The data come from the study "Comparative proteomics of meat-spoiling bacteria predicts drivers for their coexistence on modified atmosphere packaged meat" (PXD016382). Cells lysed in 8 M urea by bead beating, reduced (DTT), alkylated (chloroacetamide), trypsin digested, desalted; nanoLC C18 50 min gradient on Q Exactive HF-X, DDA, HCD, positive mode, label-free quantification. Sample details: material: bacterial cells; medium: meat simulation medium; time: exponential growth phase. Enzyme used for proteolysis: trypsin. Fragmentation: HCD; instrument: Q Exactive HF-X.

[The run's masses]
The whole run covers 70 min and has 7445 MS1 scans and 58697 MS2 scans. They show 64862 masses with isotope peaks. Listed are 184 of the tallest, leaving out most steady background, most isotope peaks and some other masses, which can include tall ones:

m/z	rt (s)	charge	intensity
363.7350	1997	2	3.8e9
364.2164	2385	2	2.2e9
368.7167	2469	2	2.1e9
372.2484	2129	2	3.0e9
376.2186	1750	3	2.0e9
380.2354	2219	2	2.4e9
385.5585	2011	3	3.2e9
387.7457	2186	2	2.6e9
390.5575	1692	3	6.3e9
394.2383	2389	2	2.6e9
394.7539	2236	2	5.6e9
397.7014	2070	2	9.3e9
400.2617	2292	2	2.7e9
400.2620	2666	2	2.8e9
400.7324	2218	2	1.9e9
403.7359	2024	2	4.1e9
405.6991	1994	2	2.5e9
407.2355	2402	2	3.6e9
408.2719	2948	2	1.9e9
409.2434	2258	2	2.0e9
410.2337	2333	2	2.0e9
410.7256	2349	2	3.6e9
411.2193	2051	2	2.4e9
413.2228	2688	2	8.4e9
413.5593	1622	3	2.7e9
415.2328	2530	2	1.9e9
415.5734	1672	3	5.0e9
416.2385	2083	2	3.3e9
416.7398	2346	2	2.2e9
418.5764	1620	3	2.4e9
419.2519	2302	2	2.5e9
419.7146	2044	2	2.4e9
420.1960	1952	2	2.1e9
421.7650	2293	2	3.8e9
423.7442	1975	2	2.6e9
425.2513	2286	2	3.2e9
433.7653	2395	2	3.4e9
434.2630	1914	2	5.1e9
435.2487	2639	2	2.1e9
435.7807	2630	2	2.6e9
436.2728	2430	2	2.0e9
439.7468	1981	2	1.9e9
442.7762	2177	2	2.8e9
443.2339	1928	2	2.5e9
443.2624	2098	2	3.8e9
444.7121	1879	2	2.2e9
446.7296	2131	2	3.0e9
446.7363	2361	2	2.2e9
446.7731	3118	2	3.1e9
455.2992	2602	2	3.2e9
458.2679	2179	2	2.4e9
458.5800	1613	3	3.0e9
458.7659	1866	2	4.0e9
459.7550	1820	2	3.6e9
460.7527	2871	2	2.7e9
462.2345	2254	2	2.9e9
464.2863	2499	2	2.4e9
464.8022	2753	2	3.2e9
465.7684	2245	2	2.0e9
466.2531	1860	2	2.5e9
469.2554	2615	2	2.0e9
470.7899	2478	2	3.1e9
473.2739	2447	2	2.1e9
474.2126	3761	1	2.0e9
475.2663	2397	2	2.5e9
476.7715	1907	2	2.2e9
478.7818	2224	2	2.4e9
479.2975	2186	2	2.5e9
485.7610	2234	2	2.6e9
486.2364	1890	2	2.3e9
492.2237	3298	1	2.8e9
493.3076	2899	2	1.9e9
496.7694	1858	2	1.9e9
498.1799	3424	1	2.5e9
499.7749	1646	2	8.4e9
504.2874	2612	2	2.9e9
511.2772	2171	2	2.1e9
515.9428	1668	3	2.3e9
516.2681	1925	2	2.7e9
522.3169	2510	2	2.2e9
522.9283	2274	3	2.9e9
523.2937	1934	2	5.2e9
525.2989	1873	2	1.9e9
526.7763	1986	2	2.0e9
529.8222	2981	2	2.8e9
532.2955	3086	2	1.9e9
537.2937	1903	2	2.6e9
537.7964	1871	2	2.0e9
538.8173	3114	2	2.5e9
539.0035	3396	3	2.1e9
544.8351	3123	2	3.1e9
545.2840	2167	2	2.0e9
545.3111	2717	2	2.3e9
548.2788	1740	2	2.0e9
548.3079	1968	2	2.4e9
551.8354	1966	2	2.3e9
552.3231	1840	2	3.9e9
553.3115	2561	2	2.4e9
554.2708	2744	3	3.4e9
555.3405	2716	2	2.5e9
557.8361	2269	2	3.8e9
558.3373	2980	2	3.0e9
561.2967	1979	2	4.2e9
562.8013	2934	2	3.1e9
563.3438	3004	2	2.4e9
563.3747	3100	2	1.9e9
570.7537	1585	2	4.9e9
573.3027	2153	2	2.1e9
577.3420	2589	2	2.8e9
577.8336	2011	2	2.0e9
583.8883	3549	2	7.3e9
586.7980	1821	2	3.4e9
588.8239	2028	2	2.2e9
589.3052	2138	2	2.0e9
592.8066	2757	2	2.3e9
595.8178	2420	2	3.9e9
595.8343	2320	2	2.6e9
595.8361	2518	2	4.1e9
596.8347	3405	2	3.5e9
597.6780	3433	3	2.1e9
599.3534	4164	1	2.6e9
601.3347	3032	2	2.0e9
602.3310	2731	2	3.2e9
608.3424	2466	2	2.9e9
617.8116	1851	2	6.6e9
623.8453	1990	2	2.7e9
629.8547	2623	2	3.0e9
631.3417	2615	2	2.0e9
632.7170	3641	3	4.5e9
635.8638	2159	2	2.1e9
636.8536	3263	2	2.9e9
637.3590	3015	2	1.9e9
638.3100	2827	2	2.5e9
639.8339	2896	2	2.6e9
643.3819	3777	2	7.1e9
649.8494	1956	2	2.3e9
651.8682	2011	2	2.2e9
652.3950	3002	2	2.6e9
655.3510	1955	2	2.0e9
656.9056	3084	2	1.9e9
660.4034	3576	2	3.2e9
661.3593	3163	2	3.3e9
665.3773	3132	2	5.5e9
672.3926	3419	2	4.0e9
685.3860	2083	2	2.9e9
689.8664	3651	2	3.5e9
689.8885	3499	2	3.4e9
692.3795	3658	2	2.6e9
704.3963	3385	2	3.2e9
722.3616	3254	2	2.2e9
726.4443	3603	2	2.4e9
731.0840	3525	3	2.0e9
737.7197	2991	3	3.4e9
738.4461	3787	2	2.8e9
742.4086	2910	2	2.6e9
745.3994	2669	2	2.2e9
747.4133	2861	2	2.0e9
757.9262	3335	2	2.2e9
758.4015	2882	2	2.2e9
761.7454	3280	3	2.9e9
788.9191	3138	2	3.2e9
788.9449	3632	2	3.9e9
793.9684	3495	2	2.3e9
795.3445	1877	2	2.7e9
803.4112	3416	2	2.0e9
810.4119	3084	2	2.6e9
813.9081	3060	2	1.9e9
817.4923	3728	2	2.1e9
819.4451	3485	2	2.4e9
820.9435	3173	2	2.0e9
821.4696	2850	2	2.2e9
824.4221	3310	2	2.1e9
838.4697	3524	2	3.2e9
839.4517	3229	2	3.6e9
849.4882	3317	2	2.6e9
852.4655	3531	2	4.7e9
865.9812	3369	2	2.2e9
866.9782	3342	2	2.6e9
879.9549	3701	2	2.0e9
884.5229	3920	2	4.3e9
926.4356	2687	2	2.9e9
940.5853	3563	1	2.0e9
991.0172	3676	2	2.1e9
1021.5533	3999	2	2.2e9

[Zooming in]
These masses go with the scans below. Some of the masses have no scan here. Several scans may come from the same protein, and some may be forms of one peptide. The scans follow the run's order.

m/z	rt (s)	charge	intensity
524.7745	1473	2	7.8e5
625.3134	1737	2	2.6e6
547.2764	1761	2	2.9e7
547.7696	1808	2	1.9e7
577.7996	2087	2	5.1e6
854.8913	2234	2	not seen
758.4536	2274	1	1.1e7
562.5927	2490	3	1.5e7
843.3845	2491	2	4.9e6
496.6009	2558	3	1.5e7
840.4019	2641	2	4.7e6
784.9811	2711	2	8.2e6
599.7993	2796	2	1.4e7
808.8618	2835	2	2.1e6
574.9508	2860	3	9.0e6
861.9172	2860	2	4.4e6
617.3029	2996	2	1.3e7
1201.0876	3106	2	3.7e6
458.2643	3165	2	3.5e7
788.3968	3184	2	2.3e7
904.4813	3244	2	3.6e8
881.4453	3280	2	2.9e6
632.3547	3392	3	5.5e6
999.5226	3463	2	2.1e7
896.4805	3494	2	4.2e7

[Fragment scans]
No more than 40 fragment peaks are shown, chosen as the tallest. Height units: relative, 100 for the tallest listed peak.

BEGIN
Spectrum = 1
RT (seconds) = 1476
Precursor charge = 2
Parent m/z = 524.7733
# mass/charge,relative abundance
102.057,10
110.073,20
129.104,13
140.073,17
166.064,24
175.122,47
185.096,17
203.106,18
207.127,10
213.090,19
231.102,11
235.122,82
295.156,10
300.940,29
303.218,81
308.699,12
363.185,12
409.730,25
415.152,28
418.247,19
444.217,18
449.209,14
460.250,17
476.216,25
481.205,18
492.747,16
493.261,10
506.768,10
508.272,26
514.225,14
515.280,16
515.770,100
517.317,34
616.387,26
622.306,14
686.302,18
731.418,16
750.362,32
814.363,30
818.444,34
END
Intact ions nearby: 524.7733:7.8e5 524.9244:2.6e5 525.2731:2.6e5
Suggested sequence: ETSDVVDKR
Certainty: 99%
Could also be: -
Source protein: Guanylate kinase (gmk, A0A1D2LYA5)
What each peak is:
175.12  y1
303.22  y2
418.25  y3
517.32  y4
616.39  y5
308.70  y5^2
731.42  y6
818.44  y7
409.73  y7^2
460.25  y8^2
231.10  b2
213.09  b2-18
415.15  b4-18
514.23  b5-18
102.06  a1
203.11  a2
515.77  precursor-18^2

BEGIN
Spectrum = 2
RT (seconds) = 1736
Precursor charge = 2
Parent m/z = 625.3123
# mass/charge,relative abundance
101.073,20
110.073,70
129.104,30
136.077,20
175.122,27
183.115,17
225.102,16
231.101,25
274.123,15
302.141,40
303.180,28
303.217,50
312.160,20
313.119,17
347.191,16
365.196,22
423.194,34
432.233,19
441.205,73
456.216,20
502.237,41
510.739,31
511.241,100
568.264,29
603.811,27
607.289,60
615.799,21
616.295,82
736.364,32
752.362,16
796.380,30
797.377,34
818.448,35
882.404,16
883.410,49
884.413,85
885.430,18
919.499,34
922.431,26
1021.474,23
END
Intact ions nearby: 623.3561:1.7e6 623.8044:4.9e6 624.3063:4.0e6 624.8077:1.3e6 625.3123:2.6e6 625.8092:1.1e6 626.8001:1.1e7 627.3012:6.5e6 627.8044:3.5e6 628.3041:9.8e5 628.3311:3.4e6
Suggested sequence: unidentified

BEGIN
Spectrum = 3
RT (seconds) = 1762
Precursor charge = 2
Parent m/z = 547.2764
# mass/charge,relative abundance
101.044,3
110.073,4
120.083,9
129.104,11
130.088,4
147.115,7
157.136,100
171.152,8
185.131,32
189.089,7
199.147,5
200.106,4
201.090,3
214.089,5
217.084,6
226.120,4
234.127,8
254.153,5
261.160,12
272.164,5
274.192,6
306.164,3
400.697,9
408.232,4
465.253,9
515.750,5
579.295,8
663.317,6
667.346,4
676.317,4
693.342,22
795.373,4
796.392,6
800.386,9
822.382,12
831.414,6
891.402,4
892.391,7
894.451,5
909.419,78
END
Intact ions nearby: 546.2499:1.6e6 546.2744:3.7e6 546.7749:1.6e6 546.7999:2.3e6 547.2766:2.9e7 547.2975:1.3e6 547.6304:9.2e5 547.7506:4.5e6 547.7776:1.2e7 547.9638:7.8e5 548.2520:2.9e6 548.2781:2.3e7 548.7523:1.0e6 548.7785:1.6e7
Suggested sequence: ALSENNGFNK
Certainty: 99%
Could also be: -
Source protein: Glycoside hydrolase family 1 protein (CNY62_08035, A0A1D2KCZ2)
What each peak is:
147.12  y1
261.16  y2
408.23  y3
465.25  y4
579.30  y5
693.34  y6
822.38  y7
909.42  y8
185.13  b2
272.16  b3
129.10  y1-18
130.09  y1-17
676.32  y6-17
891.40  y8-18
892.39  y8-17
254.15  b3-18
157.14  a2
189.09  int(SE-28)
217.08  int(SE)
120.08  immonium F

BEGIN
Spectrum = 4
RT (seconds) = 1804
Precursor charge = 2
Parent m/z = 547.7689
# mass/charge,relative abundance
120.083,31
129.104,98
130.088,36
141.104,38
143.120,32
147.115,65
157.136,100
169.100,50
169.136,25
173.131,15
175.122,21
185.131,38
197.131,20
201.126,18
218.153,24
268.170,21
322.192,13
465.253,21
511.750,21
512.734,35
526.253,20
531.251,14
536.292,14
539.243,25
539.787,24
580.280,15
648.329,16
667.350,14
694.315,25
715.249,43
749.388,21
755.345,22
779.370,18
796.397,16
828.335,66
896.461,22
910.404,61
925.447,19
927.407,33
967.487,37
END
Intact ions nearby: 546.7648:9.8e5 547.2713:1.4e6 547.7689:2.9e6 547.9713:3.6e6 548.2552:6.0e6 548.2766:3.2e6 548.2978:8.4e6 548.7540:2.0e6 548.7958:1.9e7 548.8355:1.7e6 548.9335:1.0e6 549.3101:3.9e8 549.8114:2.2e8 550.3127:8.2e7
Compared with scan 3, the neutral mass is about 0.99 Da heavier. Recurring here: that scan's b2, y1 and y4. Moved by the same mass: that scan's y5 to 580.28, y8 to 910.40.
Suggested sequence: ALSENN[Deamidated]GFNK
Certainty: 95%
Could also be: -
Source protein: Glycoside hydrolase family 1 protein (CNY62_08035, A0A1D2KCZ2)
What each peak is:
147.12  y1
465.25  y4
580.28  y5
910.40  y8
185.13  b2
129.10  y1-18
130.09  y1-17
157.14  a2
120.08  immonium F

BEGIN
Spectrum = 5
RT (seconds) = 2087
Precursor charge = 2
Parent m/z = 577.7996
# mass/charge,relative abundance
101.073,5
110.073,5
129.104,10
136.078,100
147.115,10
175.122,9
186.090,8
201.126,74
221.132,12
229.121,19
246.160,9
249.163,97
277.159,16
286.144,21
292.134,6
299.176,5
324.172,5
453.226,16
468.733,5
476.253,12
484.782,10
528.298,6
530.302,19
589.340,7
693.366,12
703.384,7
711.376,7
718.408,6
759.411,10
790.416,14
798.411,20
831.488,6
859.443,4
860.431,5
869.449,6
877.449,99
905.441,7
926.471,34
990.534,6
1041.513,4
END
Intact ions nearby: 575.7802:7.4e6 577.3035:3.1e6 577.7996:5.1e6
Suggested sequence: DLGASSTQTFK
Certainty: 99%
Could also be: -
Source protein: Spermidine/putrescine ABC transporter permease (potB, A0A1D2LC43)
What each peak is:
147.12  y1
711.38  y6
798.41  y7
869.45  y8
926.47  y9
229.12  b2
286.14  b3
129.10  y1-18
277.16  y2-17
693.37  y6-18
201.13  a2
101.07  immonium Q

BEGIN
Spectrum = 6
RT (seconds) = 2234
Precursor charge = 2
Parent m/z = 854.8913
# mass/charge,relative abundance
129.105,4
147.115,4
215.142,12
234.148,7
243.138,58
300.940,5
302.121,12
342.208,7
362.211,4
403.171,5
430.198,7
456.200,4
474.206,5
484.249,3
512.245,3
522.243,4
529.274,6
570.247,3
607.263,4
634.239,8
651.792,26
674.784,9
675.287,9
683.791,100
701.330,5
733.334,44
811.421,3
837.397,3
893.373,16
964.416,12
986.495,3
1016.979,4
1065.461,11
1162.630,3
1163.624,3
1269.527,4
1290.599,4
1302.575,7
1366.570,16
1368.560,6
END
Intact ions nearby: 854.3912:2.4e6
Suggested sequence: no reliable match

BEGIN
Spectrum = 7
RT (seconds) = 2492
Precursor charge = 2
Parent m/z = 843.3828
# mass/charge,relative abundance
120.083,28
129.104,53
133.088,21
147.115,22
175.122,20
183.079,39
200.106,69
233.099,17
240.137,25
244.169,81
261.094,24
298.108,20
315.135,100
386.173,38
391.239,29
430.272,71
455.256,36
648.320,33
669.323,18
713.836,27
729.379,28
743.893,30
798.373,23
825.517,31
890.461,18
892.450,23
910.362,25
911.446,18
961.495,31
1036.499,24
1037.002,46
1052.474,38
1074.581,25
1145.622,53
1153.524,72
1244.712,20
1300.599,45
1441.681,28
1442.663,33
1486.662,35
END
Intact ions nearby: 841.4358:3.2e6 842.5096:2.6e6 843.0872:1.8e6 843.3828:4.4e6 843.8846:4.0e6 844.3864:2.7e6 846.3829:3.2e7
Suggested sequence: AQDAFTC[Carbamidomethyl]YSNHFPK
Certainty: 99%
Could also be: -
Source protein: Cytosine-specific methyltransferase (sau3AIM, A0A2X0R2F6)
What each peak is:
147.12  y1
244.17  y2
391.24  y3
729.38  y6
892.45  y7
1052.47  y8
1153.52  y9
1300.60  y10
1486.66  y12
200.11  b2
315.14  b3
386.17  b4
129.10  y1-18
183.08  b2-17
298.11  b3-17
120.08  immonium F

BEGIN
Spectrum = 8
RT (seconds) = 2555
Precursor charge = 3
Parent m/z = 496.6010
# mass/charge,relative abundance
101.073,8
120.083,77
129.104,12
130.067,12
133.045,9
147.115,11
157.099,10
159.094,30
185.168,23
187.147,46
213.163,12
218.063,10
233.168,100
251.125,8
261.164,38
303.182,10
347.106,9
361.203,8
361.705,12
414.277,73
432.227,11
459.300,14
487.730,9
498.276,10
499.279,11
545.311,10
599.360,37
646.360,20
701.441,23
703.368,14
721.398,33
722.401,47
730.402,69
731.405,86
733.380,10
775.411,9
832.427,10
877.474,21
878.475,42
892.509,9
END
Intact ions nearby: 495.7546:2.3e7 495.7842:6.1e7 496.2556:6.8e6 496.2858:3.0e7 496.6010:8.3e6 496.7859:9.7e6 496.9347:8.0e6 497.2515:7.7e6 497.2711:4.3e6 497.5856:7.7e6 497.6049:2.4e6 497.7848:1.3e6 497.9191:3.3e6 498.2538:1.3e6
Suggested sequence: TLWANQWEPSKK
Certainty: 60%
Could also be: -
Source protein: Cytosine-specific methyltransferase (sau3AIM, A0A2X0R2F6), if the peptide is right
What each peak is:
147.12  y1
459.30  y4
187.15  a2
159.09  immonium W

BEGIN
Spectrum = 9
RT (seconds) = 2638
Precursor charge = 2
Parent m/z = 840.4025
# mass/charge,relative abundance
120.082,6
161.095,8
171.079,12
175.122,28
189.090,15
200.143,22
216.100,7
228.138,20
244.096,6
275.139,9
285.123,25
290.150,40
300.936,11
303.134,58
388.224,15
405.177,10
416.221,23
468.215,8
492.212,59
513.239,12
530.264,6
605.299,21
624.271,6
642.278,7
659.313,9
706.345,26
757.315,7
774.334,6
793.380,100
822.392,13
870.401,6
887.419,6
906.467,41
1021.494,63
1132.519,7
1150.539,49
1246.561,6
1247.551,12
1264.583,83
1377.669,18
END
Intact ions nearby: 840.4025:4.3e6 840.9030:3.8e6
Suggested sequence: STNLNEDISTISDDR
Certainty: 99%
Could also be: -
Source protein: Cytosine-specific methyltransferase (sau3AIM, A0A2X0R2F6)
What each peak is:
175.12  y1
290.15  y2
405.18  y3
492.21  y4
605.30  y5
706.35  y6
793.38  y7
906.47  y8
1021.49  y9
1150.54  y10
1264.58  y11
1377.67  y12
189.09  b2
303.13  b3
416.22  b4
530.26  b5
659.31  b6
774.33  b7
887.42  b8
1132.52  y10-18
1246.56  y11-18
1247.55  y11-17
171.08  b2-18
285.12  b3-18
513.24  b5-17
642.28  b6-17
757.32  b7-17
870.40  b8-17
161.10  a2
275.14  a3
388.22  a4
200.14  int(NL-28)
216.10  int(TN)
228.14  int(NL)
244.10  int(NE)

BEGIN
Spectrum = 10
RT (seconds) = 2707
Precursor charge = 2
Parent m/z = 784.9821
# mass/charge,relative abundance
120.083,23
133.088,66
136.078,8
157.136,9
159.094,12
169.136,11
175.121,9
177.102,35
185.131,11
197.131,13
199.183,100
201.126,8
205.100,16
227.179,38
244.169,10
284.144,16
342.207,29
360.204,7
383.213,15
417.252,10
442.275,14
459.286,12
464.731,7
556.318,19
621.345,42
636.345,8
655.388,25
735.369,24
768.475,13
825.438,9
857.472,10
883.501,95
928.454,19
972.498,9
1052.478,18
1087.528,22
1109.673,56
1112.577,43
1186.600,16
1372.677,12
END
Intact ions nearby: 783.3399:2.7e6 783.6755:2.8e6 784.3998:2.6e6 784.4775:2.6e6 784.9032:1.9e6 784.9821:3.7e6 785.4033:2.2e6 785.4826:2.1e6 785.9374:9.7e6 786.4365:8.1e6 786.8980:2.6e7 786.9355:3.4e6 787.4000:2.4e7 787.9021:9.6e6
Suggested sequence: not identified

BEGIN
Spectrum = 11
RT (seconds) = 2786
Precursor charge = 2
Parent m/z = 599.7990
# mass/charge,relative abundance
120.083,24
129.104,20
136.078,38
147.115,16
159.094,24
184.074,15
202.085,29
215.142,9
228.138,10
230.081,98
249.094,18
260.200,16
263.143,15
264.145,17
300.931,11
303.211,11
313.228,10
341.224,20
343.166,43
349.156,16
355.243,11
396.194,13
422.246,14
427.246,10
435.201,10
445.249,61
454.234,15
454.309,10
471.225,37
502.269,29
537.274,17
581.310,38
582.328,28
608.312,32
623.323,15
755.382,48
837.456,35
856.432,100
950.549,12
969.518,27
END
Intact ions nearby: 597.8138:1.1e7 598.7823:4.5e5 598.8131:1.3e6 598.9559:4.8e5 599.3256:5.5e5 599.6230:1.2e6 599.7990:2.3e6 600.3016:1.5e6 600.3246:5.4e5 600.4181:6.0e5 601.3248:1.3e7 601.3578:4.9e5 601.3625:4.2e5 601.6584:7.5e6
Suggested sequence: NDITFADQFK
Certainty: 99%
Could also be: -
Source protein: Cytosine-specific methyltransferase (sau3AIM, A0A2X0R2F6)
What each peak is:
147.12  y1
422.25  y3
537.27  y4
608.31  y5
755.38  y6
856.43  y7
969.52  y8
230.08  b2
343.17  b3
129.10  y1-18
202.09  a2
215.14  int(IT)
120.08  immonium F

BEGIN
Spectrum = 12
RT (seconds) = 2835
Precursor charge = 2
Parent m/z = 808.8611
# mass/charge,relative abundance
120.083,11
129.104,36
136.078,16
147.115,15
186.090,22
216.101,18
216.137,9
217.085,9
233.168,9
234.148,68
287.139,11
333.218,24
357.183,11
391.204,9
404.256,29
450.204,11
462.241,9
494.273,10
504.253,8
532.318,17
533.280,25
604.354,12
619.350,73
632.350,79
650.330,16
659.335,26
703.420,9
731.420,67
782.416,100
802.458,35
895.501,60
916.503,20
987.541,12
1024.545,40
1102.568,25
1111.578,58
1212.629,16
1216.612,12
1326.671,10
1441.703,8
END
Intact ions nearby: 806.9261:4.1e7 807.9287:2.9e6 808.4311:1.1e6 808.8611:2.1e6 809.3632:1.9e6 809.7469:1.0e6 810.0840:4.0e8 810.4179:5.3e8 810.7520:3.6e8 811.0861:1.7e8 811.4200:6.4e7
Suggested sequence: FLNEDGMIEDDYR
Certainty: 60%
Could also be: -
Source protein: Glycoside hydrolase family 1 protein (CNY62_08035, A0A1D2KCZ2), if the peptide is right
What each peak is:
504.25  b4
233.17  a2
120.08  immonium F
136.08  immonium Y

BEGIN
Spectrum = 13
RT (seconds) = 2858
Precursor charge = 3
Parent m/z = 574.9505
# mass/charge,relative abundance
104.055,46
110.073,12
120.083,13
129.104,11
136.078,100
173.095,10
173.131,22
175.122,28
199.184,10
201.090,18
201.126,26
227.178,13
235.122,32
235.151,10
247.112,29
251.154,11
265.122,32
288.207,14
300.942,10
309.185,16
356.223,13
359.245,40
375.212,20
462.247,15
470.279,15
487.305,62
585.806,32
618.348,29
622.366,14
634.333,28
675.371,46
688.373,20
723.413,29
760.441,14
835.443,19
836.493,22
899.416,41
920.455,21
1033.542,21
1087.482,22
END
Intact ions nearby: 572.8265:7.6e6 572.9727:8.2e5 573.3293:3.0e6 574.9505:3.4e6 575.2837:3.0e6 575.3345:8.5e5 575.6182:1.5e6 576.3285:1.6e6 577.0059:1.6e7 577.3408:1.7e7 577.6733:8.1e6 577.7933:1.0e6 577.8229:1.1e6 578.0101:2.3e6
Suggested sequence: EYYPHLNMGMQAIR
Certainty: 99%
Could also be: -
Source protein: LLM class flavin-dependent oxidoreductase (CNY62_03525, A0A1D2LN80)
What each peak is:
175.12  y1
288.21  y2
359.25  y3
487.31  y4
618.35  y5
675.37  y6
920.46  y8
1033.54  y9
585.81  y10^2
634.33  y11^2
470.28  y4-17
899.42  b7-18
1087.48  b9-18
265.12  a2
235.12  int(PH)
251.15  int(HL)
104.06  immonium M
110.07  immonium H
136.08  immonium Y

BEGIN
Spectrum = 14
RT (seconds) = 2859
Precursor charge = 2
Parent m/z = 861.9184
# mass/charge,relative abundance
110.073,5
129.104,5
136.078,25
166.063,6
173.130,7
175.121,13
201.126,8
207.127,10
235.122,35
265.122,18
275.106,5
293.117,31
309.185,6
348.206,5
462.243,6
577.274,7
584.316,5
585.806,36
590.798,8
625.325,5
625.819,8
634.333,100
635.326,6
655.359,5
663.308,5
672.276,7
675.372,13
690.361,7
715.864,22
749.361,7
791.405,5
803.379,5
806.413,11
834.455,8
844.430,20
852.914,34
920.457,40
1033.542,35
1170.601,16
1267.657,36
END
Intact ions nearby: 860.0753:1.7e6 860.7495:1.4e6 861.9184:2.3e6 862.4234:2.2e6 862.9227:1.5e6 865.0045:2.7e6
Same neutral mass as scan 13, in a different charge state and at about the same time. Recurring here: scan 13's y1, y6, y8, y9, y10^2 and y11^2.
Suggested sequence: EYYPHLNMGMQAIR
Certainty: 99%
Could also be: -
Source protein: LLM class flavin-dependent oxidoreductase (CNY62_03525, A0A1D2LN80)
What each peak is:
175.12  y1
675.37  y6
806.41  y7
920.46  y8
1033.54  y9
1170.60  y10
585.81  y10^2
1267.66  y11
634.33  y11^2
715.86  y12^2
293.12  b2
803.38  b6
625.82  y11-17^2
275.11  b2-18
265.12  a2
852.91  precursor-18^2
207.13  int(PH-28)
235.12  int(PH)
348.21  int(PHL)
110.07  immonium H
136.08  immonium Y

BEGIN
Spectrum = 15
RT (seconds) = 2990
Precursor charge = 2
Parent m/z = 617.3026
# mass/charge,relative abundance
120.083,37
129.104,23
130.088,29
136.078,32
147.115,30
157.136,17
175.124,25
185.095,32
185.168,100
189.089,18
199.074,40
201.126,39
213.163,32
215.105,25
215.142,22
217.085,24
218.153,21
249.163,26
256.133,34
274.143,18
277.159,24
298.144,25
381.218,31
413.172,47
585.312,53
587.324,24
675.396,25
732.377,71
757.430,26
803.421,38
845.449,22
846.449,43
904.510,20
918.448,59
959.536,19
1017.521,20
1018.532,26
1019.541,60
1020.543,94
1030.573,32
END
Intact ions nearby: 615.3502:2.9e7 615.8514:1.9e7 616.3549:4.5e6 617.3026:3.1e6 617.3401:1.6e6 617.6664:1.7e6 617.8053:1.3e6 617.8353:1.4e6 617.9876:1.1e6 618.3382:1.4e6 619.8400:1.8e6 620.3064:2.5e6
Suggested sequence: ESVDAFGFYAK
Certainty: 99%
Could also be: -
Source protein: Glycoside hydrolase family 1 protein (CNY62_08035, A0A1D2KCZ2)
What each peak is:
147.12  y1
218.15  y2
381.22  y3
585.31  y5
732.38  y6
803.42  y7
918.45  y8
1017.52  y9
217.09  b2
129.10  y1-18
130.09  y1-17
201.13  y2-17
199.07  b2-18
298.14  b3-18
413.17  b4-18
189.09  a2
215.11  int(VD)
120.08  immonium F
136.08  immonium Y
1018.53  y9+i

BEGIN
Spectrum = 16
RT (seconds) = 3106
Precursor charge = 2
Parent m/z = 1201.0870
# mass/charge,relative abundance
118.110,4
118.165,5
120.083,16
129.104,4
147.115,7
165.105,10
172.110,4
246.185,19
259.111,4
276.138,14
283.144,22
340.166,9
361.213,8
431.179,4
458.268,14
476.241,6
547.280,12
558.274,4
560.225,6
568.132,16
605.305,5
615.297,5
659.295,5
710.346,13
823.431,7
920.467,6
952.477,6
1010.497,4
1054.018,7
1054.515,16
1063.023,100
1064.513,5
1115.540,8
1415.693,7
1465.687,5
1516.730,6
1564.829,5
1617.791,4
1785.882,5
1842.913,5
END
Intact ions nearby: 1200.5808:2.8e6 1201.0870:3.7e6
Suggested sequence: FQPGQGPATTSNVYELYADDVK selected as M+1
Certainty: 99%
Could also be: -
Source protein: Glycoside hydrolase family 1 protein (CNY62_08035, A0A1D2KCZ2)
What each peak is:
147.12  y1
246.19  y2
361.21  y3
476.24  y4
547.28  y5
710.35  y6
823.43  y7
952.48  y8
1115.54  y9
1415.69  y12
1516.73  y13
1617.79  y14
1785.88  y16
1842.91  y17
1063.02  y20^2
276.14  b2
558.27  b5
615.30  b6
129.10  y1-18
1054.02  y20-18^2
259.11  b2-17
1054.52  b11-18
283.14  int(QPG)
340.17  int(PGQG)
120.08  immonium F

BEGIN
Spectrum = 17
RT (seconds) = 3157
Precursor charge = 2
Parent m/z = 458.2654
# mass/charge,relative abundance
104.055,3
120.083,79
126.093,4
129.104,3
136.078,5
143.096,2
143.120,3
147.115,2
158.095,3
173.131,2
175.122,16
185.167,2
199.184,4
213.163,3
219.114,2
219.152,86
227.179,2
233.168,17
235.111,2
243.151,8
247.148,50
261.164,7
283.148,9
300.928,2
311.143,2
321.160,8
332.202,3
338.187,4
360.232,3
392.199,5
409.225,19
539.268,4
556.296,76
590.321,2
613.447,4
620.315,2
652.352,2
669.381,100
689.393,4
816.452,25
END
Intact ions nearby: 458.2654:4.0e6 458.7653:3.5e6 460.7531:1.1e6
Suggested sequence: VFIFAYR
Certainty: 99%
Could also be: -
Source protein: Cytosine-specific methyltransferase (sau3AIM, A0A2X0R2F6)
What each peak is:
175.12  y1
338.19  y2
409.23  y3
556.30  y4
669.38  y5
816.45  y6
247.15  b2
360.23  b3
158.10  y1-17
321.16  y2-17
392.20  y3-17
539.27  y4-17
652.35  y5-17
219.15  a2
219.11  int(FA)
233.17  int(FI-28)
235.11  int(AY)
261.16  int(FI)
332.20  int(IFA)
120.08  immonium F
136.08  immonium Y

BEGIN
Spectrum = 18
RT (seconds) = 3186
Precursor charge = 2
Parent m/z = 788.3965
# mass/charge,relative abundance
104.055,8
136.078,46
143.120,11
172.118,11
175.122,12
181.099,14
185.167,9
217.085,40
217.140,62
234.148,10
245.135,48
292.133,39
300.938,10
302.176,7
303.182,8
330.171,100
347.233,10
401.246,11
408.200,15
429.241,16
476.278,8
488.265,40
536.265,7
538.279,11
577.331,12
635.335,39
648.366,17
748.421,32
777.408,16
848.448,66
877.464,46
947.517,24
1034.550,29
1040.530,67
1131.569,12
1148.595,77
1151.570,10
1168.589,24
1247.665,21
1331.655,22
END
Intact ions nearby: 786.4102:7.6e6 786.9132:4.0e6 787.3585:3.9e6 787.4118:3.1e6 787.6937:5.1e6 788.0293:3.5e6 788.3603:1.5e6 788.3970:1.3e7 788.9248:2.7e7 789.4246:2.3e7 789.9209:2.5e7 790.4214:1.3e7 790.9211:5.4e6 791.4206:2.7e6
Suggested sequence: MLYQYELFGQQR
Certainty: 99%
Could also be: -
Source protein: LLM class flavin-dependent oxidoreductase (CNY62_03525, A0A1D2LN80)
What each peak is:
175.12  y1
303.18  y2
488.27  y4
635.34  y5
748.42  y6
877.46  y7
1040.53  y8
1168.59  y9
1331.66  y10
245.14  b2
408.20  b3
536.27  b4
1151.57  y9-17
217.14  a2
292.13  int(YQ)
104.06  immonium M
136.08  immonium Y
Likely also present: TDLVNSVAEATELSK (2+), giving b2 217.09, y2 234.15, b3 330.17, y3 347.23, b4 429.24, y4 476.28, y5 577.33, y6 648.37, y7 777.41, y8 848.45, y9 947.52, y10 1034.55, y11 1148.60, y12 1247.67

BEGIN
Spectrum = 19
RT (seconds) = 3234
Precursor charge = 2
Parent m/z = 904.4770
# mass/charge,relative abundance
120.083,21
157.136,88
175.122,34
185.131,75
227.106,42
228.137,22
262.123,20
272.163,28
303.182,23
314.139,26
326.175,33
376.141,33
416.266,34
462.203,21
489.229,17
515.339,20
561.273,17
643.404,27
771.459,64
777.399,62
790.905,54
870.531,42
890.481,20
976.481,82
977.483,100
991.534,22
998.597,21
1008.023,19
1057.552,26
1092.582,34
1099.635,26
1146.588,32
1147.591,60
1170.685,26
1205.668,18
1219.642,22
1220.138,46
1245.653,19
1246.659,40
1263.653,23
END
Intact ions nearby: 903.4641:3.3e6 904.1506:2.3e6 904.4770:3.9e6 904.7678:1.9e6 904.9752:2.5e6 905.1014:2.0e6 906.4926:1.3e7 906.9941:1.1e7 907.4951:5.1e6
Suggested sequence: AGVPMM[Oxidation]LTTLGGPASNFK
Certainty: 65%
Could also be: AGVPM[Oxidation]MLTTLGGPASNFK (confidence 25%)
Localization is not certain.
Source protein: LLM class flavin-dependent oxidoreductase (CNY62_03525, A0A1D2LN80)
What each peak is under the best match:
777.40  y8
890.48  y9
991.53  y10
1092.58  y11
1205.67  y12
790.91  y15^2
228.14  b3
120.08  immonium F
Likely also present: ALSPEVVGEEHYEVATQVQQVLQR (3+), giving y1 175.12, b2 185.13, b3 272.16, y2 303.18, y3 416.27, y4 515.34, y6 771.46, y7 870.53, y9 1099.64

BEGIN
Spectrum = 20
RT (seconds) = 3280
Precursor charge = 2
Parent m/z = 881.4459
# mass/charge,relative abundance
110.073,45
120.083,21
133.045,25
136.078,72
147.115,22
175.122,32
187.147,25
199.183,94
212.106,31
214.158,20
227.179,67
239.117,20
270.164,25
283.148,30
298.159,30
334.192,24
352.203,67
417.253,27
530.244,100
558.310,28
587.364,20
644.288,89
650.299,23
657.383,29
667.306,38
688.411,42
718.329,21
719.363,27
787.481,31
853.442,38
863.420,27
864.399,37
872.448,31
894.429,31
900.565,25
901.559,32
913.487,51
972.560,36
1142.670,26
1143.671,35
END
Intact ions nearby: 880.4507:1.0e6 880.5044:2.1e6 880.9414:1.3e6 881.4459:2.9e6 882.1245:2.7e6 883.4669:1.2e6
Suggested sequence: YFC[Carbamidomethyl]M[Oxidation]GNALVTGIIER selected as M+2
Certainty: 90%
Could also be: -
Source protein: Cytosine-specific methyltransferase (sau3AIM, A0A2X0R2F6)
What each peak is:
175.12  y1
417.25  y3
587.36  y5
688.41  y6
787.48  y7
900.57  y8
1142.67  y11
283.15  a2
120.08  immonium F
133.05  immonium C(cam)
136.08  immonium Y
1143.67  y11+i

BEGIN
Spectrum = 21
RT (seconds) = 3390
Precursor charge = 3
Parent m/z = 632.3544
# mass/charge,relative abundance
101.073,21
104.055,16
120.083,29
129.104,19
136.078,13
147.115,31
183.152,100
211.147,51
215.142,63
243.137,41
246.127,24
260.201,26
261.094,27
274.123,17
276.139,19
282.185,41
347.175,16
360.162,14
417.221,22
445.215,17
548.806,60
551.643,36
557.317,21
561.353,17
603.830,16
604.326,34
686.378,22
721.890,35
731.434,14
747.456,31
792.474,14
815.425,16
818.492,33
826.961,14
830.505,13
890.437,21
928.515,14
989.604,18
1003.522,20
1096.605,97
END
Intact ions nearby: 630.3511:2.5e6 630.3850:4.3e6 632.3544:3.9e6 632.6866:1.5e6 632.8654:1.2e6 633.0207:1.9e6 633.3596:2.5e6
Suggested sequence: IEPIAFQPALENHLFR
Certainty: 90%
Could also be: -
Source protein: Sensor histidine kinase (CNY62_01610, A0A1D2LZ96)
What each peak is:
686.38  y5
815.43  y6
928.52  y7
1096.61  y9
548.81  y9^2
721.89  y12^2
826.96  y14^2
551.64  y14^3
243.14  b2
603.83  y10-18^2
604.33  y10-17^2
215.14  a2
282.19  int(PIA)
347.18  int(AFQ)
557.32  int(PIAFQ)
101.07  immonium Q
120.08  immonium F

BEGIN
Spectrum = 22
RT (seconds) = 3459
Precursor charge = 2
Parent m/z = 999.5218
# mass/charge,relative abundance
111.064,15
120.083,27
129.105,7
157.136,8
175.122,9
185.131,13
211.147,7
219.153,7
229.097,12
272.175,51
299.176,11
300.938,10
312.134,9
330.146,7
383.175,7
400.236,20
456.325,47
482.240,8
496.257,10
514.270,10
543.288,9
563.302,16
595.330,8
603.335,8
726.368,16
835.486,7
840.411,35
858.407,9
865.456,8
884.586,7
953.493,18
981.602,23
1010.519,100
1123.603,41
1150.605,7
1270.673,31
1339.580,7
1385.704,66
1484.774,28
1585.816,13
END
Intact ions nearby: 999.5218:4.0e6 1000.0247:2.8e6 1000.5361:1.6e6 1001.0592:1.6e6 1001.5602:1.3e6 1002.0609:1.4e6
Suggested sequence: IANNTVDFLGLNYYQPR
Certainty: 99%
Could also be: -
Source protein: Glycoside hydrolase family 1 protein (CNY62_08035, A0A1D2KCZ2)
What each peak is:
175.12  y1
272.18  y2
400.24  y3
563.30  y4
726.37  y5
840.41  y6
953.49  y7
1010.52  y8
1123.60  y9
1270.67  y10
1385.70  y11
1484.77  y12
1585.82  y13
185.13  b2
299.18  b3
514.27  b5
496.26  b5-18
595.33  b6-18
858.41  b8-17
157.14  a2
229.10  int(NN)
312.13  int(NNT-18)
330.15  int(NNT)
120.08  immonium F

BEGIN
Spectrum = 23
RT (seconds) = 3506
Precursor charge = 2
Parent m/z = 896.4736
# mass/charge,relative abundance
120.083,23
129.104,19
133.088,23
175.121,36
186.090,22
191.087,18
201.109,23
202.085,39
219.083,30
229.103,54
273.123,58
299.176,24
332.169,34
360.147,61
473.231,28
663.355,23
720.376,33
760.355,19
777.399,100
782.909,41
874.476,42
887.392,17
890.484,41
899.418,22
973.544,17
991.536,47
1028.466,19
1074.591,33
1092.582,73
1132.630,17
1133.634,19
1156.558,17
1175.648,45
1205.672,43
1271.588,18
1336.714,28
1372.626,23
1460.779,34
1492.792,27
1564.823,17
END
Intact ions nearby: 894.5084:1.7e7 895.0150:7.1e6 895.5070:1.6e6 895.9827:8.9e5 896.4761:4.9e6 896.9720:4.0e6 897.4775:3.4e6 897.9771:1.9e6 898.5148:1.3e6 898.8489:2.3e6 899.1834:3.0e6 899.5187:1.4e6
Suggested sequence: AGVPMMLTTLGGPASNFK
Certainty: 99%
Could also be: -
Source protein: LLM class flavin-dependent oxidoreductase (CNY62_03525, A0A1D2LN80)
What each peak is:
663.36  y6
720.38  y7
777.40  y8
890.48  y9
991.54  y10
1092.58  y11
1205.67  y12
1336.71  y13
782.91  y15^2
129.10  y1-18
273.12  int(ASN)
360.15  int(PMM)
473.23  int(PMML)
120.08  immonium F
Likely also present: M[Oxidation]ALGDLTTVTEDLQIR (2+), giving y1 175.12, b2 219.08, b3 332.17, y7 874.48, y8 973.54, y9 1074.59, y10 1175.65, y13 1460.78

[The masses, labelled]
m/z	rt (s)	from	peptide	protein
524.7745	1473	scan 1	ETSDVVDKR	gmk
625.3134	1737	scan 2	unlabelled	-
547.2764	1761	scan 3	ALSENNGFNK	Glycoside hydrolase family 1 protein (A0A1D2KCZ2)
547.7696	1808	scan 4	ALSENN[Deamidated]GFNK	Glycoside hydrolase family 1 protein (A0A1D2KCZ2)
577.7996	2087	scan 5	DLGASSTQTFK	potB
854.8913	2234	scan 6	unlabelled	-
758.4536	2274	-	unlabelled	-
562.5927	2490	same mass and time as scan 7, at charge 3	AQDAFTC[Carbamidomethyl]YSNHFPK	sau3AIM
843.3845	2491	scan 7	AQDAFTC[Carbamidomethyl]YSNHFPK	sau3AIM
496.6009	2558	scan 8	TLWANQWEPSKK (uncertain)	sau3AIM, if the peptide is right
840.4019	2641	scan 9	STNLNEDISTISDDR	sau3AIM
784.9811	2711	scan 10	unlabelled	-
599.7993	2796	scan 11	NDITFADQFK	sau3AIM
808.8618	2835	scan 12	FLNEDGMIEDDYR (uncertain)	Glycoside hydrolase family 1 protein (A0A1D2KCZ2), if the peptide is right
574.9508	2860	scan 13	EYYPHLNMGMQAIR	LLM class flavin-dependent oxidoreductase (A0A1D2LN80)
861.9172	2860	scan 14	EYYPHLNMGMQAIR	LLM class flavin-dependent oxidoreductase (A0A1D2LN80)
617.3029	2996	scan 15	ESVDAFGFYAK	Glycoside hydrolase family 1 protein (A0A1D2KCZ2)
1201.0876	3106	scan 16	FQPGQGPATTSNVYELYADDVK selected as M+1	Glycoside hydrolase family 1 protein (A0A1D2KCZ2)
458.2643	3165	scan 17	VFIFAYR	sau3AIM
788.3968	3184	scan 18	MLYQYELFGQQR	LLM class flavin-dependent oxidoreductase (A0A1D2LN80)
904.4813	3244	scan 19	AGVPMM[Oxidation]LTTLGGPASNFK (site uncertain)	LLM class flavin-dependent oxidoreductase (A0A1D2LN80)
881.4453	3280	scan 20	YFC[Carbamidomethyl]M[Oxidation]GNALVTGIIER selected as M+2	sau3AIM
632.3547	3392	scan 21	IEPIAFQPALENHLFR	Sensor histidine kinase (A0A1D2LZ96)
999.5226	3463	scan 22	IANNTVDFLGLNYYQPR	Glycoside hydrolase family 1 protein (A0A1D2KCZ2)
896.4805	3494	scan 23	AGVPMMLTTLGGPASNFK	LLM class flavin-dependent oxidoreductase (A0A1D2LN80)

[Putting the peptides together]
- Scans 3, 4, 15, 16 and 22: 4 peptides of Glycoside hydrolase family 1 protein (CNY62_08035, A0A1D2KCZ2). These scans cover residues 44-65, 136-146, 282-298 and 450-459 of its 459 residues. Scan 12 may belong here too.
- Scans 7, 9, 11, 17 and 20: 5 peptides of Cytosine-specific methyltransferase (sau3AIM, A0A2X0R2F6). These scans cover residues 44-72, 178-194 and 380-394 of its 404 residues. Scan 8 may belong here too.
- Scans 13, 14, 18, 19 and 23: 3 peptides of LLM class flavin-dependent oxidoreductase (CNY62_03525, A0A1D2LN80). These scans cover residues 203-220, 260-273 and 304-315 of its 351 residues.